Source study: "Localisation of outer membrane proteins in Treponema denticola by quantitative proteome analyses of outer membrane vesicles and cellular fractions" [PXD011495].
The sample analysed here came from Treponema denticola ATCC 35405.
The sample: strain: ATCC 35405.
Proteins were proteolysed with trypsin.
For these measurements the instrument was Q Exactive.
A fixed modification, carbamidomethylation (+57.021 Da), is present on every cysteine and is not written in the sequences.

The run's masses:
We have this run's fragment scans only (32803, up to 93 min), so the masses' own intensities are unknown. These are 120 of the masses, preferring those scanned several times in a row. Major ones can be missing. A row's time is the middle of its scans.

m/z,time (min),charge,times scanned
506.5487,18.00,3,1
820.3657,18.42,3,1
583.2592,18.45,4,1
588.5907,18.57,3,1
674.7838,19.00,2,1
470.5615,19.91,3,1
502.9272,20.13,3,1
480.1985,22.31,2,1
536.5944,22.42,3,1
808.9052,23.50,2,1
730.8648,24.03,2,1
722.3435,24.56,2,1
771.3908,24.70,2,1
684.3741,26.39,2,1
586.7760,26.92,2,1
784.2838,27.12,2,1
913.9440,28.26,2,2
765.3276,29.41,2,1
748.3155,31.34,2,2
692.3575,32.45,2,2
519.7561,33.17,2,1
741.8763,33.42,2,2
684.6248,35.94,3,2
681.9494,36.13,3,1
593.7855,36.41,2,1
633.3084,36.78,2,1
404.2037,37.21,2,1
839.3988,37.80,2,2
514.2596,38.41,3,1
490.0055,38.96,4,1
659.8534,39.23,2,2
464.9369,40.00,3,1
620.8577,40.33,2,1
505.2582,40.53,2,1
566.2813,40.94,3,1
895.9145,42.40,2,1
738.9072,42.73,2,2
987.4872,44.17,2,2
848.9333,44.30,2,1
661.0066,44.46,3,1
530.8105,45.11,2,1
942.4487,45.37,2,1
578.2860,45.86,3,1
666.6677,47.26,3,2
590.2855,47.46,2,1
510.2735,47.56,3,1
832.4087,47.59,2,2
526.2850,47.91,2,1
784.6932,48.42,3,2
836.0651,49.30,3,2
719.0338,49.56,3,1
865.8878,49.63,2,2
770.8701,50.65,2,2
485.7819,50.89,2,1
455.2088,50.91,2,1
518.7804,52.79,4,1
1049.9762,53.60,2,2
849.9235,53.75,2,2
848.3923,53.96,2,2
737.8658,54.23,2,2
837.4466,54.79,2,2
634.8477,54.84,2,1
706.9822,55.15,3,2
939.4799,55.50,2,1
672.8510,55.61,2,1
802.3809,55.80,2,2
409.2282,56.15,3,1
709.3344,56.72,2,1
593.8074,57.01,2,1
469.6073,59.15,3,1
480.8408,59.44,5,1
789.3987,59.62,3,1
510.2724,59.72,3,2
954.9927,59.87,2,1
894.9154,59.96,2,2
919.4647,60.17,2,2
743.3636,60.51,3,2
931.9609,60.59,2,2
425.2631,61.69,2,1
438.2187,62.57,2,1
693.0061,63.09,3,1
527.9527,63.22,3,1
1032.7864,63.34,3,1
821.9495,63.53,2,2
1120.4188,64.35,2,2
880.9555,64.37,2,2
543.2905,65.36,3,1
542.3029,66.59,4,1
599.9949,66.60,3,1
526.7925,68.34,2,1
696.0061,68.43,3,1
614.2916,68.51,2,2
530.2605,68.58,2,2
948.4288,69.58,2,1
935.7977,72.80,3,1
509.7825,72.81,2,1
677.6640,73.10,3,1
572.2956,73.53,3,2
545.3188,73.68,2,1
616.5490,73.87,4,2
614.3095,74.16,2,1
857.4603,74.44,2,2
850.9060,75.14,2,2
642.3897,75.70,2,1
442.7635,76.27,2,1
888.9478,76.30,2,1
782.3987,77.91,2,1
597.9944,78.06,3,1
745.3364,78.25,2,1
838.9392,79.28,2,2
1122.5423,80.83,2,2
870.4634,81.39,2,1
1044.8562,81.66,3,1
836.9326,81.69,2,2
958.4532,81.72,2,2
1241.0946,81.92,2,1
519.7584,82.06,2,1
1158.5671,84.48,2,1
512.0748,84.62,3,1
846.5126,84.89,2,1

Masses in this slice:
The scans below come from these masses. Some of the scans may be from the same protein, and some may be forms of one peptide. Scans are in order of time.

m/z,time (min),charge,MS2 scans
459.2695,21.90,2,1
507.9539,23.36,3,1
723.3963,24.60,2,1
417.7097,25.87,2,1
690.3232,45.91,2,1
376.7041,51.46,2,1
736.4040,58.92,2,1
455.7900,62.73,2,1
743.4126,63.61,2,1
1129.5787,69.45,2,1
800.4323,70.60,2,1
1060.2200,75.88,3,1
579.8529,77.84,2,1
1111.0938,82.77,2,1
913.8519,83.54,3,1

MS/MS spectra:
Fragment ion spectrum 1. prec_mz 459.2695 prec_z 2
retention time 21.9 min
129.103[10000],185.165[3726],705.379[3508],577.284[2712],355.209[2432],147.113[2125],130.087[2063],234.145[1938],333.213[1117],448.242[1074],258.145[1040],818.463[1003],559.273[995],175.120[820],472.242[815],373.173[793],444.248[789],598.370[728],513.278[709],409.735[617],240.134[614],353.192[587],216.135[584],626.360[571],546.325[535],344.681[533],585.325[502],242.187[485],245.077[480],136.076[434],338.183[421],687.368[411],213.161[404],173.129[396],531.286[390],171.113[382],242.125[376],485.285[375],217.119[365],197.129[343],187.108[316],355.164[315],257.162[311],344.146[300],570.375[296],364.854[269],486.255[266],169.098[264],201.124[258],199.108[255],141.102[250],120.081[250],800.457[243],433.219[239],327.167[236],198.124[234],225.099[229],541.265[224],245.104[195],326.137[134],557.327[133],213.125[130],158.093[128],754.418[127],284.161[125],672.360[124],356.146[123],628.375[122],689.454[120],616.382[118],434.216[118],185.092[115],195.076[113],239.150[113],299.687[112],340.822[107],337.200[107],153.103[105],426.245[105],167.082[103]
Ion assignments: y1-H2O = 129.103, y1-NH3 = 130.087, y1 = 147.113, VS-H2O internal = 169.098, a2 = 185.165, VS internal = 187.108, b2 = 213.161, y2-H2O = 216.135, y2-NH3 = 217.119, y2 = 234.145, KE-H2O internal = 240.134, LK internal = 242.187, ED internal = 245.077, KE internal = 258.145, b5-H2O^2+ = 284.161, EDV-H2O internal = 326.137, y3 = 333.213, EDV internal = 344.146, y6-NH3^2+ = 344.681, y6^2+ = 353.192, KED-H2O internal = 355.164, KED internal = 373.173, y7^2+ = 409.735, y4 = 448.242, KEDV internal = 472.242, LKED internal = 486.255, a5 = 557.327, y5-H2O = 559.273, y5 = 577.284, b5 = 585.325, y6-H2O = 687.368, y6 = 705.379, y7-H2O = 800.457, y7 = 818.463
Putative IDs:
* VLKEDVSK (prob. 99%)

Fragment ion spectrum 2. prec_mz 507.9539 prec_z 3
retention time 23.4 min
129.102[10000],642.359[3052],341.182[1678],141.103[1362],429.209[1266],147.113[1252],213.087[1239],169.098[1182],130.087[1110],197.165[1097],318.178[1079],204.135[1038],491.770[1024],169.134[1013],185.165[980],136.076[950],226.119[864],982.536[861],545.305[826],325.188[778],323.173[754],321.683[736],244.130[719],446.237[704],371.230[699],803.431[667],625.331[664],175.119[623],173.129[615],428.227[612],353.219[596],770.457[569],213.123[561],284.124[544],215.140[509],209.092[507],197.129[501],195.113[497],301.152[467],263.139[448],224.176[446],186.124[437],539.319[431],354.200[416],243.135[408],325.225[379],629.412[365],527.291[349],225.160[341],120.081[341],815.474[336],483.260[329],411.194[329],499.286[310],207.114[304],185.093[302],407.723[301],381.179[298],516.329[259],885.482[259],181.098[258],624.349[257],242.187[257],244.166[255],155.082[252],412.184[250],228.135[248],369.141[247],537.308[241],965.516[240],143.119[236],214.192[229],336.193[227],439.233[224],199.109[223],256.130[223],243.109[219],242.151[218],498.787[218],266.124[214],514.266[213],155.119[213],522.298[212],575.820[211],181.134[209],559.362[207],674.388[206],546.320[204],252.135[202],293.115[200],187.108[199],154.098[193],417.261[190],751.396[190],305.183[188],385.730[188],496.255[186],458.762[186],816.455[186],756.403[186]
Ion assignments: y1-H2O = 129.102, y1-NH3 = 130.087, y1 = 147.113, y2-H2O = 186.124, y2-NH3 = 187.108, y2 = 204.135, a2 = 214.192, b2-H2O = 224.176, b2-NH3 = 225.160, b2 = 242.187, APD internal = 284.124, y3-NH3 = 301.152, y3 = 318.178, y6^2+ = 321.683, PVQ internal = 325.188, KPV internal = 325.225, PDK internal = 341.182, b3-H2O = 353.219, b3-NH3 = 354.200, b3 = 371.230, PAPD internal = 381.179, y7^2+ = 385.730, y4-H2O = 428.227, y4-NH3 = 429.209, PVQN internal = 439.233, y4 = 446.237, y9-NH3^2+ = 483.260, y9^2+ = 491.770, PVQNG internal = 496.255, b5-NH3 = 522.298, y10^2+ = 527.291, PDKPV internal = 537.308, b5 = 539.319, y5 = 545.305, y11^2+ = 575.820, y6-NH3 = 625.331, y6 = 642.359, b7 = 751.396, y7 = 770.457, y8 = 885.482, y9-NH3 = 965.516, y9 = 982.536
Putative IDs:
* KIEPAPDKPVQNGK as its M+1 isotope (prob. 99%)

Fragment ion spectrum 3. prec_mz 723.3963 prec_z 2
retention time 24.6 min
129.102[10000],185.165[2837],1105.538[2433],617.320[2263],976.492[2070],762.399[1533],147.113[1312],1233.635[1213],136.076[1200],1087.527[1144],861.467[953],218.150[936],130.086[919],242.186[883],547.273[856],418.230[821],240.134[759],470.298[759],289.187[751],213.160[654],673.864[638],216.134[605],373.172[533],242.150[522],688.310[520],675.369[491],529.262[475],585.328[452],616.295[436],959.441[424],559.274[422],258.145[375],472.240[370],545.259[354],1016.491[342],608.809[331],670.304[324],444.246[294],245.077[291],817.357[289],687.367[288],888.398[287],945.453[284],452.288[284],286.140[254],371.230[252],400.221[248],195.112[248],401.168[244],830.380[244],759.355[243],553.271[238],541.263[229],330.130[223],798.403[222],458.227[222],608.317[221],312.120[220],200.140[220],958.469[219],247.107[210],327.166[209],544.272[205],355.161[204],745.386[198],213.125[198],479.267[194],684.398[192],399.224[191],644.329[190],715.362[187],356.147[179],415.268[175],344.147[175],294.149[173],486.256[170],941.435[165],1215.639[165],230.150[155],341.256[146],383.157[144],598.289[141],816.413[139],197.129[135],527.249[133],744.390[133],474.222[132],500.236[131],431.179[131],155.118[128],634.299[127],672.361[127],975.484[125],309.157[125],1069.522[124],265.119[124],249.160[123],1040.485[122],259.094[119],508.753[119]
Compared with scan 1, this peptide measures about 528.25 Da heavier. Recurring here: scan 1's b2, b5 and y1. Moved by the same mass: that scan's y2 to 762.399 (y7 here), y3 to 861.467 (y8 here), y4 to 976.492 (y9 here), y5 to 1105.538 (y10 here), y6 to 1233.635 (y11 here).
Ion assignments: y1-H2O = 129.102, y1-NH3 = 130.086, y1 = 147.113, a2 = 185.165, y2-H2O = 200.140, b2 = 213.160, SK internal = 216.134, y2 = 218.150, KE-CO internal = 230.150, KE-H2O internal = 240.134, LK internal = 242.186, ED internal = 245.077, KE internal = 258.145, EE internal = 259.094, y3 = 289.187, EEA-H2O internal = 312.120, EEA internal = 330.130, b3 = 341.256, EDV internal = 344.147, KED-H2O internal = 355.161, LKE internal = 371.230, KED internal = 373.172, y4-H2O = 400.221, EEAA internal = 401.168, y4 = 418.230, EDVS internal = 431.179, VSKE internal = 444.246, b4-H2O = 452.288, KEEA internal = 458.227, b4 = 470.298, KEDV internal = 472.240, SKEE internal = 474.222, LKED internal = 486.256, y5-H2O = 529.262, y10-H2O^2+ = 544.272, y5 = 547.273, y10^2+ = 553.271, b5 = 585.328, y11-H2O^2+ = 608.317, y11-NH3^2+ = 608.809, y11^2+ = 617.320, y12^2+ = 673.864, y6 = 675.369, b6 = 684.398, y7-H2O = 744.390, y7 = 762.399, y8 = 861.467, y9 = 976.492, y10-H2O = 1087.527, y10 = 1105.538, y11 = 1233.635
Putative IDs:
* VLKEDVSKEEAAK (prob. 99%)

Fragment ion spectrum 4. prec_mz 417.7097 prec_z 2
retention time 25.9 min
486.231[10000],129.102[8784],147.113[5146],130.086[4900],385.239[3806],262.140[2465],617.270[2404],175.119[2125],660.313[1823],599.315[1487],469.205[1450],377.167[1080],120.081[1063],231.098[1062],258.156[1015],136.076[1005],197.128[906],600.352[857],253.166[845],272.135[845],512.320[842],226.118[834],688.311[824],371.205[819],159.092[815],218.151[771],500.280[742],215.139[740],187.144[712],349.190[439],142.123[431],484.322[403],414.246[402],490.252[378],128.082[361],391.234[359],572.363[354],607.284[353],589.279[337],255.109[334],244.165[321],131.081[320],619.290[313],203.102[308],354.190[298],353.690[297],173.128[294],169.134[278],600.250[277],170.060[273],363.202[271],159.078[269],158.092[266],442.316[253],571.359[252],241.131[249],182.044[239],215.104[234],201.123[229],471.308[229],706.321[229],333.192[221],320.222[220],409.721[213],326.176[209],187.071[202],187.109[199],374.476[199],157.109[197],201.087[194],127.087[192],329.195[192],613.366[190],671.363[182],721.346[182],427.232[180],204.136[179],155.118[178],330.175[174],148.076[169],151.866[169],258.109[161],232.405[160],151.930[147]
Ion assignments: none
Putative IDs: none found

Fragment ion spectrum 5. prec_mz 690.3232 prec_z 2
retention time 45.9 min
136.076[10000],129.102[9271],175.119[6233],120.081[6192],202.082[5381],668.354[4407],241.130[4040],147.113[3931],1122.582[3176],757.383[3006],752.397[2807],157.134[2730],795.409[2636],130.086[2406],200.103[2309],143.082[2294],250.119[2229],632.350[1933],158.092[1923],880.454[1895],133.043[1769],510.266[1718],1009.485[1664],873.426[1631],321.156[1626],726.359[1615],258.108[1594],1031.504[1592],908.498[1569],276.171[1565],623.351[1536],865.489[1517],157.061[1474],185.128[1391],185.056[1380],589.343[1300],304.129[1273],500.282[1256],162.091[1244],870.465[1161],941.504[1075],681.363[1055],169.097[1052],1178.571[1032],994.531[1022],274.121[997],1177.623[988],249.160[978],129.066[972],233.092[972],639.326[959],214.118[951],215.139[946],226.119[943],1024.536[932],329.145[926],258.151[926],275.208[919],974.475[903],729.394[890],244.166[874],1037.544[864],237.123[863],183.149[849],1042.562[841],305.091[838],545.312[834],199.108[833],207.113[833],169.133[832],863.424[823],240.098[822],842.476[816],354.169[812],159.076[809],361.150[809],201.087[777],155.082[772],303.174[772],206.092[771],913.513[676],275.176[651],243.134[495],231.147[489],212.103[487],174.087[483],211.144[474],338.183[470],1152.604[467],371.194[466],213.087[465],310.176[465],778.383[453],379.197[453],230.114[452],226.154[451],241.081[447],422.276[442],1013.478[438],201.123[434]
Ion assignments: imm(F) = 120.081, y1-H2O = 129.102, y1-NH3 = 130.086, imm(C(cam)) = 133.043, y1 = 147.113, a2 = 174.087, b2-NH3 = 185.056, b2 = 202.082, y2 = 275.208, SGC internal = 305.091, a3 = 321.156, y3 = 422.276, y5 = 639.326, y6 = 726.359, y7 = 873.426, y8 = 974.475, y9-H2O = 1013.478, y9 = 1031.504, y10 = 1178.571
Putative IDs:
* SNFGTFSGCFKK (prob. 99%)
Likely interfering peptide: TRLEQEIATYR, 2+, precursor 690.37. Ions: y1 = 175.119, y2 = 338.183, b4 = 500.282, y4 = 510.266, y5 = 623.351, y6 = 752.397, b6 = 757.383, b7 = 870.465, y7 = 880.454, b8 = 941.504, y9 = 1122.582

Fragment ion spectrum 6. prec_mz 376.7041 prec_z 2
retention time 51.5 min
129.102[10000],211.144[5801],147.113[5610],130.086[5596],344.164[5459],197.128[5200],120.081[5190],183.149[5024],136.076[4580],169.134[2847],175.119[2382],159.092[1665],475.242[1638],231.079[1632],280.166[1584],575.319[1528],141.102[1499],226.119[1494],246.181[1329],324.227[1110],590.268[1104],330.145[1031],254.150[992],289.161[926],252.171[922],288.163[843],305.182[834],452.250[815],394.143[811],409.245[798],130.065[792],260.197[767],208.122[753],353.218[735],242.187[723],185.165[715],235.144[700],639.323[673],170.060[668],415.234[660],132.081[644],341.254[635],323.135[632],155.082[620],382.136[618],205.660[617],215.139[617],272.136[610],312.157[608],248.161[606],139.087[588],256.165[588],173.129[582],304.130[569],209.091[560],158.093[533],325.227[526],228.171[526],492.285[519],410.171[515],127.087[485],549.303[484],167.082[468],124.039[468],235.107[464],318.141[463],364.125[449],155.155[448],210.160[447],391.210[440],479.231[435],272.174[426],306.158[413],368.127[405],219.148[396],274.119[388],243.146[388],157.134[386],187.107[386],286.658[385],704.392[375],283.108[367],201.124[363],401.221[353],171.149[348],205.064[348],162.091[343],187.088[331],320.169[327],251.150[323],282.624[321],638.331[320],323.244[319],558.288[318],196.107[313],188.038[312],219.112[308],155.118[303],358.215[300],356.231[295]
Ion assignments: none
Putative IDs: none found

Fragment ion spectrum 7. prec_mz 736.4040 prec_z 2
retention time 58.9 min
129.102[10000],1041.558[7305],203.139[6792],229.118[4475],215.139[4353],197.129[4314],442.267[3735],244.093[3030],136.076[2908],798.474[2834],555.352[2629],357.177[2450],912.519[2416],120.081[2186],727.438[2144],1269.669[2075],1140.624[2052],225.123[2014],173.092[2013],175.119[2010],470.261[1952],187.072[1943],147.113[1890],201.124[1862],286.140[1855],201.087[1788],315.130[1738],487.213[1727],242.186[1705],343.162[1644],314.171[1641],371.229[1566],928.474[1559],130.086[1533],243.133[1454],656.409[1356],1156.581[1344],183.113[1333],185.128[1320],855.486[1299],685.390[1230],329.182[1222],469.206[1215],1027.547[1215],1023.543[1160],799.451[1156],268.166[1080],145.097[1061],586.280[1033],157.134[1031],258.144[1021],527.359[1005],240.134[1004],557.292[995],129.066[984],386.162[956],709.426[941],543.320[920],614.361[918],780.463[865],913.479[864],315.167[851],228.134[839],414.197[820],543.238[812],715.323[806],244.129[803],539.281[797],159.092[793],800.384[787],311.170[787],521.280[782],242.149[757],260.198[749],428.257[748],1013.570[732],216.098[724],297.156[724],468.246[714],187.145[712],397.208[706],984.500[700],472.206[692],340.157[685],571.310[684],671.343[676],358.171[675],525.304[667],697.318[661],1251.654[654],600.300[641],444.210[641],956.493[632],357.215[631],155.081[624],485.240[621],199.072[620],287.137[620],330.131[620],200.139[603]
Ion assignments: y2-H2O = 185.128, y2 = 203.139, b2 = 242.186, GGE internal = 244.093, TAA internal = 244.129, GEV internal = 286.140, KEA-H2O internal = 311.170, y3-H2O = 314.171, AGGE internal = 315.130, KEA internal = 329.182, GGEV internal = 343.162, AITA internal = 357.215, b3 = 371.229, b9^2+ = 428.257, b4 = 442.267, b11^2+ = 521.280, a5 = 527.359, b5 = 555.352, y14-NH3^2+ = 671.343, b7-H2O = 709.426, b7 = 727.438, b8-H2O = 780.463, b8 = 798.474, b9 = 855.486, b10 = 912.519, a11 = 1013.570, b11-H2O = 1023.543, b11 = 1041.558, b12 = 1140.624, b13-H2O = 1251.654, b13 = 1269.669
Putative IDs:
* IKEAITAAGGEVEIA (prob. 99%)

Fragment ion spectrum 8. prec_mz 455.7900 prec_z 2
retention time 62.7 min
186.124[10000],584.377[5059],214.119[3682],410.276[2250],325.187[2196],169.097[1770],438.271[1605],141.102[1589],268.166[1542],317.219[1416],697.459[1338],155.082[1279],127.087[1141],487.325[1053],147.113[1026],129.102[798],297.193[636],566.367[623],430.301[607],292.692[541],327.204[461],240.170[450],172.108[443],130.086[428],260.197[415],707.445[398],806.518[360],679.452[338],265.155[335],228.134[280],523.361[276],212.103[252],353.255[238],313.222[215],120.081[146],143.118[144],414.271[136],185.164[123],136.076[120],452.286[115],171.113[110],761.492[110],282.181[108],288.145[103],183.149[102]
Ion assignments: PG-CO internal = 127.087, y1-H2O = 129.102, y1-NH3 = 130.086, GL-CO internal = 143.118, y1 = 147.113, PG internal = 155.082, GL internal = 171.113, a2 = 186.124, b2 = 214.119, GLG internal = 228.134, y2 = 260.197, IPG internal = 268.166, y6^2+ = 292.692, y3 = 317.219, PGLG internal = 325.187, b3 = 327.204, y4 = 430.301, PGLGL internal = 438.271, y5 = 487.325, y6 = 584.377, y7 = 697.459
Putative IDs:
* NVIPGLGLK (prob. 99%)

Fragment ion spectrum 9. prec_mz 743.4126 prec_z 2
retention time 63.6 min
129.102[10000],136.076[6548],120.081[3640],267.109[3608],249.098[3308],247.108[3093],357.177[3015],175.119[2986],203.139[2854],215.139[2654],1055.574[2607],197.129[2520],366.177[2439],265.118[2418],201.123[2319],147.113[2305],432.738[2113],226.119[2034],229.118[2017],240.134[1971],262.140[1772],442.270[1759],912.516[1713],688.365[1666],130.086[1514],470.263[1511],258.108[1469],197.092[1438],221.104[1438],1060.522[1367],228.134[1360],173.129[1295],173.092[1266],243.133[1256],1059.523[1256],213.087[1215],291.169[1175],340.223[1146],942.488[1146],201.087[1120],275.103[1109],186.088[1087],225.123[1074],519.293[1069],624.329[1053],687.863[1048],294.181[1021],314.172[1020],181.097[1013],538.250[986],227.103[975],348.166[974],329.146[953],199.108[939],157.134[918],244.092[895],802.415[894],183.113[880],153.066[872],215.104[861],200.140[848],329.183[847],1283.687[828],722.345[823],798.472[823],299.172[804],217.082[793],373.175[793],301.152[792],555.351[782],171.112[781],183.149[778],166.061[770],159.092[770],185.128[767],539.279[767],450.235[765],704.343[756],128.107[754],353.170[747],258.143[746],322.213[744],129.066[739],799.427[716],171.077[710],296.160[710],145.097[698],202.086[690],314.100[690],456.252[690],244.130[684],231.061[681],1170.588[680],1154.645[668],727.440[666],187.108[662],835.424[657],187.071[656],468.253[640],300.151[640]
Ion assignments: y2-H2O = 185.128, y2 = 203.139, y3-H2O = 314.172, b4 = 442.270, b5 = 555.351, b7 = 727.440, b8 = 798.472, b10 = 912.516, b11 = 1055.574, b12 = 1154.645, b13 = 1283.687
Putative IDs:
* IKEAITAAGGE(+14.02)VEIA (prob. 40%)

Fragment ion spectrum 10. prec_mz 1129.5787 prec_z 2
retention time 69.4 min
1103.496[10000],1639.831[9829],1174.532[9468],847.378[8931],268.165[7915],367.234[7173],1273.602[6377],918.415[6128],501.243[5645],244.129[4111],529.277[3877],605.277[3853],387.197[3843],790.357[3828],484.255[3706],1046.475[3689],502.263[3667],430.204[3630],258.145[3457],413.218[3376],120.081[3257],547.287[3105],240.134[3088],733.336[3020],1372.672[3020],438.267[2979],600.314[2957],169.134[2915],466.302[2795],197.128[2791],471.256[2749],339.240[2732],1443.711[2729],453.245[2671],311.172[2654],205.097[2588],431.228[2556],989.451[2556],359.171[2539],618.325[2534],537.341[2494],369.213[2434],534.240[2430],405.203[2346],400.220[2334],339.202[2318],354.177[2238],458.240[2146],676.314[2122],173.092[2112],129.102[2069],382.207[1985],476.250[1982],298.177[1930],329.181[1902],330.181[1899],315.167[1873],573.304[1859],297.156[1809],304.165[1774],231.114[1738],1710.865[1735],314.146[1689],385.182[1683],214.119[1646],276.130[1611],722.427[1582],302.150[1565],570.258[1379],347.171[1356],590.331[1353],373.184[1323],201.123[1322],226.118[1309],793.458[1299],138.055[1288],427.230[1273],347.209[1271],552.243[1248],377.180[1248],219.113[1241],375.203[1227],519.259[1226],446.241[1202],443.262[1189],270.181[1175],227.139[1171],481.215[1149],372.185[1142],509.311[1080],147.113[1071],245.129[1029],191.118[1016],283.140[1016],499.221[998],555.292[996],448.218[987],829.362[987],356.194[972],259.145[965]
Ion assignments: imm(F) = 120.081, y1-H2O = 129.102, y1 = 147.113, PV-CO internal = 169.134, TA internal = 173.092, PV internal = 197.128, VT internal = 201.123, b2 = 205.097, AAA internal = 214.119, TAA-H2O internal = 226.118, AAP internal = 240.134, TAA internal = 244.129, y2-H2O = 258.145, APV internal = 268.165, VAV internal = 270.181, b3 = 304.165, AAAP internal = 311.172, TAAA internal = 315.167, GVTA internal = 329.181, AAPV internal = 339.202, PVAV internal = 367.234, b5-H2O = 458.240, PVAVV internal = 466.302, b5 = 476.250, b6-H2O = 529.277, y4 = 534.240, PVAVVA internal = 537.341, b6 = 547.287, a7 = 590.331, b7-H2O = 600.314, y5 = 605.277, b7 = 618.325, y6 = 676.314, y7 = 733.336, y8 = 790.357, y9-H2O = 829.362, y9 = 847.378, y10 = 918.415, y11 = 989.451, y12 = 1046.475, y13 = 1103.496, y14 = 1174.532, y15 = 1273.602, y16 = 1372.672, y17 = 1443.711, y19 = 1639.831, y20 = 1710.865
Putative IDs:
* FGVTAAAPVAVVAGGAAGGGAAEEEK as its M+1 isotope (prob. 99%)

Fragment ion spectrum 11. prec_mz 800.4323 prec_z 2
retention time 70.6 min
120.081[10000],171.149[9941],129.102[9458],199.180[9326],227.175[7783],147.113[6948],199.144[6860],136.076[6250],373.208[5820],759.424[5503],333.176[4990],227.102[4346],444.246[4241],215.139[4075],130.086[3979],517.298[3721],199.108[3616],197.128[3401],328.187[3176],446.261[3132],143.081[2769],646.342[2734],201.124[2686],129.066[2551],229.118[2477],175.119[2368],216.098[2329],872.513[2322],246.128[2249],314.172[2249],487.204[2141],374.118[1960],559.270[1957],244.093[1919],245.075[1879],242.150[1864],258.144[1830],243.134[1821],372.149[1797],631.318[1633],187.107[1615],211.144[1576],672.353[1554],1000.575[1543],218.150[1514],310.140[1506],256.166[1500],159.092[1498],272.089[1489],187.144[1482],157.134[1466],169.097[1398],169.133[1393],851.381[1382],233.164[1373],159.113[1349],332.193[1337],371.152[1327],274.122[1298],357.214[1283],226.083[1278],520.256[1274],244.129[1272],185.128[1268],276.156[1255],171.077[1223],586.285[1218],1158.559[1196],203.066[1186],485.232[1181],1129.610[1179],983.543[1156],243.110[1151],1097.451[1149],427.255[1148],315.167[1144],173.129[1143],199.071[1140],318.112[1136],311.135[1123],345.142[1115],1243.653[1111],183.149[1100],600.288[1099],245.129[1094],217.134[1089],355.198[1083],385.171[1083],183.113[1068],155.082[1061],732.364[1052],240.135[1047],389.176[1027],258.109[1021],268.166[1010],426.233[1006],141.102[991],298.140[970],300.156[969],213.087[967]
Ion assignments: y1-H2O = 129.102, y1-NH3 = 130.086, b2 = 143.081, y1 = 147.113, AIG internal = 242.150, b3 = 256.166, y2-H2O = 258.144, y2 = 276.156, IGE internal = 300.156, IEA internal = 314.172, y3-H2O = 315.167, y3 = 333.176, TNE internal = 345.142, b4 = 357.214, NEQ internal = 372.149, IIEA internal = 427.255, y4 = 446.261, NEQI internal = 485.232, y5 = 517.298, y6 = 646.342, y7 = 759.424, y8 = 872.513, y9-NH3 = 983.543, y9 = 1000.575, y10 = 1129.610, y11 = 1243.653
Putative IDs:
* AALTNEQIIEAIGEK (prob. 99%)

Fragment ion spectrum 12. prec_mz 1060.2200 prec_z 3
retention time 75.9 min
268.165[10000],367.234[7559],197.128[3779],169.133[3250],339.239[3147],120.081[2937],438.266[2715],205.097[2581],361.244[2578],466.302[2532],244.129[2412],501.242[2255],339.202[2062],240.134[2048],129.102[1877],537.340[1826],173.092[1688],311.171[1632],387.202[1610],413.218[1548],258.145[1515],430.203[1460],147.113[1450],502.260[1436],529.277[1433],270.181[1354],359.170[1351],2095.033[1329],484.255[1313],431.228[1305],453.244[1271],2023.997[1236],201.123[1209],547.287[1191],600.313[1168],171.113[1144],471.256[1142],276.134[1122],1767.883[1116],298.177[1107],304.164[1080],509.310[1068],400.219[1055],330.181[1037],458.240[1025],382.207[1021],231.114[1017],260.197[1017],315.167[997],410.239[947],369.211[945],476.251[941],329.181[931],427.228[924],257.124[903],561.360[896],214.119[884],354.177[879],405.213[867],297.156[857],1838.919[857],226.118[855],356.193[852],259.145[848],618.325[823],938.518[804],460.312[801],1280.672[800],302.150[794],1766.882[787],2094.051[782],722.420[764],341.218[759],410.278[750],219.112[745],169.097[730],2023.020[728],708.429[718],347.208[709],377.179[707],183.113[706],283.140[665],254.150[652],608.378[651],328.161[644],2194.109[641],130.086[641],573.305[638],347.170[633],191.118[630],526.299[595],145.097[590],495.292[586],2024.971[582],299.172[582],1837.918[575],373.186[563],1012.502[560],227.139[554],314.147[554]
Ion assignments: imm(F) = 120.081, y1-H2O = 129.102, y1-NH3 = 130.086, y1 = 147.113, b2 = 205.097, AAA internal = 214.119, TAA-H2O internal = 226.118, AAP internal = 240.134, TAA internal = 244.129, AGGA internal = 257.124, GVT internal = 258.145, y2 = 260.197, APV internal = 268.165, VAV internal = 270.181, b3 = 304.164, AAAP internal = 311.171, TAAA internal = 315.167, GVTA internal = 329.181, AAPV internal = 339.202, AVVA internal = 341.218, y3 = 361.244, PVAV internal = 367.234, b4-H2O = 387.202, b4 = 405.213, y7-H2O^2+ = 410.239, b5-H2O = 458.240, y4 = 460.312, PVAVV internal = 466.302, b5 = 476.251, b6-H2O = 529.277, PVAVVA internal = 537.340, b6 = 547.287, y5 = 561.360, b7-H2O = 600.313, b7 = 618.325, y6 = 708.429, y8 = 938.518, y17 = 1766.882, y17 isotope = 1767.883, y18 = 1837.918, y18 isotope = 1838.919, y22 = 2094.051
Putative IDs:
* FGVTAAAPVAVVAGGAAGGGAAEEEKTEFTVTLK as its M+2 isotope (prob. 99%)

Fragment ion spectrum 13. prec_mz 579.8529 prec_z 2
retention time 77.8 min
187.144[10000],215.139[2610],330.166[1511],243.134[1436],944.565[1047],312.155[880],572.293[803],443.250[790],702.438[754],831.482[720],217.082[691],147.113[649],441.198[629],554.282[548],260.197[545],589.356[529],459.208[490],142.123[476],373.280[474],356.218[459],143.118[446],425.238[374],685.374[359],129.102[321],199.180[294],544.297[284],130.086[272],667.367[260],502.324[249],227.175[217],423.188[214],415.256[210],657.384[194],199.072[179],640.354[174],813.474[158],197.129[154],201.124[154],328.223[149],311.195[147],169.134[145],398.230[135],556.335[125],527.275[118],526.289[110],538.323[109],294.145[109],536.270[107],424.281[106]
Ion assignments: y1-H2O = 129.102, y1-NH3 = 130.086, y1 = 147.113, a2 = 187.144, b2-H2O = 197.129, SE-H2O internal = 199.072, IL-CO internal = 199.180, LS internal = 201.124, b2 = 215.139, SE internal = 217.082, IL internal = 227.175, LE internal = 243.134, y2 = 260.197, ELS-H2O internal = 312.155, b3 = 328.223, ELS internal = 330.166, ILE internal = 356.218, y3 = 373.280, LELS internal = 443.250, ELSE internal = 459.208, y4 = 502.324, y5 = 589.356, b6 = 657.384, y6 = 702.438, y7-H2O = 813.474, y7 = 831.482, y8 = 944.565
Putative IDs:
* TILELSELIK (prob. 99%)

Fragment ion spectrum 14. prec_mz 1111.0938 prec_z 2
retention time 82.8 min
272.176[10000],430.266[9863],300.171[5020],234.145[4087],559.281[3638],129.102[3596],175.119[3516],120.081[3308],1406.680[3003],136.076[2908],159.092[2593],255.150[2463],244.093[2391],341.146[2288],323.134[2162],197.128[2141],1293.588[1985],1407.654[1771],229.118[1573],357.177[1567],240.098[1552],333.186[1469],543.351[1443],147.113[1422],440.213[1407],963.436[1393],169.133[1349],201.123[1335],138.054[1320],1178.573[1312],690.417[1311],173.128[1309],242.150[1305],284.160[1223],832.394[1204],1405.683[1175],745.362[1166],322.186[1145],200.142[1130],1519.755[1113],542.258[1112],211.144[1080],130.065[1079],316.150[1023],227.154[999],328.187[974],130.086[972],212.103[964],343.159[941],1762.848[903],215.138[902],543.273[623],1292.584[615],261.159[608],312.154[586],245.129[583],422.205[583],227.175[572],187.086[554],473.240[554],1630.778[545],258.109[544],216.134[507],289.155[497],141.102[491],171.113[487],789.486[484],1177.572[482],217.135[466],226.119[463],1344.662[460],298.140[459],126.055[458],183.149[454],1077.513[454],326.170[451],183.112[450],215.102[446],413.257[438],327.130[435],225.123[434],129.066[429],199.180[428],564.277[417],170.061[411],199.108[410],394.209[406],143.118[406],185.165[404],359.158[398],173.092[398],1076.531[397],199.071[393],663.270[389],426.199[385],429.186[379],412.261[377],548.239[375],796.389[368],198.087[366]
Ion assignments: imm(F) = 120.081, y1-H2O = 129.102, y1-NH3 = 130.086, y1 = 147.113, imm(W) = 159.092, y2-H2O = 216.134, y2 = 234.145, a2 = 272.176, PVS internal = 284.160, b2 = 300.171, VDL internal = 328.187, IQD internal = 357.177, b3 = 413.257, y4 = 430.266, y5 = 543.351, y6 = 690.417, y7 = 789.486
Putative IDs:
* WIIQDTESMVDLVFLPVSK as its M+1 isotope (prob. 90%)

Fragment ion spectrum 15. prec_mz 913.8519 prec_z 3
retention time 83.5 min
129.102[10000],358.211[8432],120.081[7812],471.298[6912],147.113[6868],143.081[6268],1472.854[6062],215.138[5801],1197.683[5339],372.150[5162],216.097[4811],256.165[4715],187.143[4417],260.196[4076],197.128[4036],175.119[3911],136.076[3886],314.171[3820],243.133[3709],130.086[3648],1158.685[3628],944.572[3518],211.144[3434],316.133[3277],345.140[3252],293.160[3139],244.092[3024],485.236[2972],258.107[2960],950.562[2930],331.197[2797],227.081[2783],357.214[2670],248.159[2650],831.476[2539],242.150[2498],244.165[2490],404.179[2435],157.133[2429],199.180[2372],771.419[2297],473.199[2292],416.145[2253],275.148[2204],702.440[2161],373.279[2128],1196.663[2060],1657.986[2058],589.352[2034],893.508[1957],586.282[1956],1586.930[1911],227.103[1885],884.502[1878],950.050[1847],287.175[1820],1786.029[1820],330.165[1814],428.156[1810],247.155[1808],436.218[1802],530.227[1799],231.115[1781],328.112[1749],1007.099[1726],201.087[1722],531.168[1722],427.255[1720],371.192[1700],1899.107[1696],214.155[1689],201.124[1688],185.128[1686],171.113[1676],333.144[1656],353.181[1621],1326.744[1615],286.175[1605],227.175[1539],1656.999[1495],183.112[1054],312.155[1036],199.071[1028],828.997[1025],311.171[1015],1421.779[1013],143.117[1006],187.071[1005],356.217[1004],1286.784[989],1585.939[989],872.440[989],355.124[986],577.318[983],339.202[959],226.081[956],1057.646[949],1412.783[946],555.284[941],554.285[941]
Compared with scan 11, the neutral mass is about 1139.68 Da heavier. The peaks in common include scan 11's b2, b3, b4 and y1. Shifted by that mass: that scan's y3 to 1472.854 (y13 here), y4 to 1585.939 (y14 here), y5 to 1656.999 (y15 here), y6 to 1786.029 (y16 here), y7 to 1899.107 (y17 here).
Ion assignments: y1-H2O = 129.102, y1-NH3 = 130.086, b2 = 143.081, y1 = 147.113, y3^2+ = 187.143, AIG internal = 242.150, b3 = 256.165, y2 = 260.196, y5-H2O^2+ = 286.175, ELS-H2O internal = 312.155, IEA internal = 314.171, ELS internal = 330.165, b4-H2O = 339.202, TNE internal = 345.140, EQI-H2O internal = 353.181, IIE internal = 356.217, b4 = 357.214, EQI internal = 371.192, NEQ internal = 372.150, y3 = 373.279, IIEA internal = 427.255, TNEQ internal = 473.199, NEQI internal = 485.236, y5 = 589.352, y6 = 702.440, y15^2+ = 828.997, y7 = 831.476, y16-H2O^2+ = 884.502, y16^2+ = 893.508, y8 = 944.572, y17^2+ = 950.050, y9 = 1057.646, y10 = 1158.685, y11 = 1286.784, y13 = 1472.854, y14 = 1585.939, y15 = 1656.999, y16 = 1786.029, y17 = 1899.107
Putative IDs:
* AALTNEQIIEAIGEKTILELSELIK (prob. 99%)

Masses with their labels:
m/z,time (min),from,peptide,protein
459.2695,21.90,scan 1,VLKEDVSK,rplL
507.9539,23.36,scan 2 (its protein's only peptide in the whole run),KIEPAPDKPVQNGK as its M+1 isotope,DUF2804 domain-containing protein (Q73JY8) (rests on one peptide)
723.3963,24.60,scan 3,VLKEDVSKEEAAK,rplL
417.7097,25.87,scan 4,no label,-
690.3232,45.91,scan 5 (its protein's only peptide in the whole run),SNFGTFSGCFKK,DUF2804 domain-containing protein (Q73JY8) (rests on one peptide)
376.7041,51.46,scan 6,no label,-
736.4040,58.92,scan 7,IKEAITAAGGEVEIA,rplL
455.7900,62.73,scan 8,NVIPGLGLK,rplL
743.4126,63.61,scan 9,IKEAITAAGGE(+14.02)VEIA (only a guess),"rplL, if the peptide is right"
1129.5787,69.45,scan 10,FGVTAAAPVAVVAGGAAGGGAAEEEK as its M+1 isotope,rplL
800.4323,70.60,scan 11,AALTNEQIIEAIGEK,rplL
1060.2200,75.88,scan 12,FGVTAAAPVAVVAGGAAGGGAAEEEKTEFTVTLK as its M+2 isotope,rplL
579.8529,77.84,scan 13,TILELSELIK,rplL
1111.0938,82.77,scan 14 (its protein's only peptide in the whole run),WIIQDTESMVDLVFLPVSK as its M+1 isotope,DUF2804 domain-containing protein (Q73JY8) (rests on one peptide)
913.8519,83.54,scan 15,AALTNEQIIEAIGEKTILELSELIK,rplL

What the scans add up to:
- Scans 1, 3, 7, 8, 10, 11, 12, 13 and 15: 9 peptides of Large ribosomal subunit protein bL12 (rplL, Q73JJ6). These scans cover residues 2-26, 32-65, 82-90 and 102-129 of its 129 residues. Scan 9 may belong here too.
- Scans 2, 5 and 14: 3 peptides of DUF2804 domain-containing protein (TDE_2551, Q73JY8). These scans cover residues 10-35 and 289-307 of its 356 residues.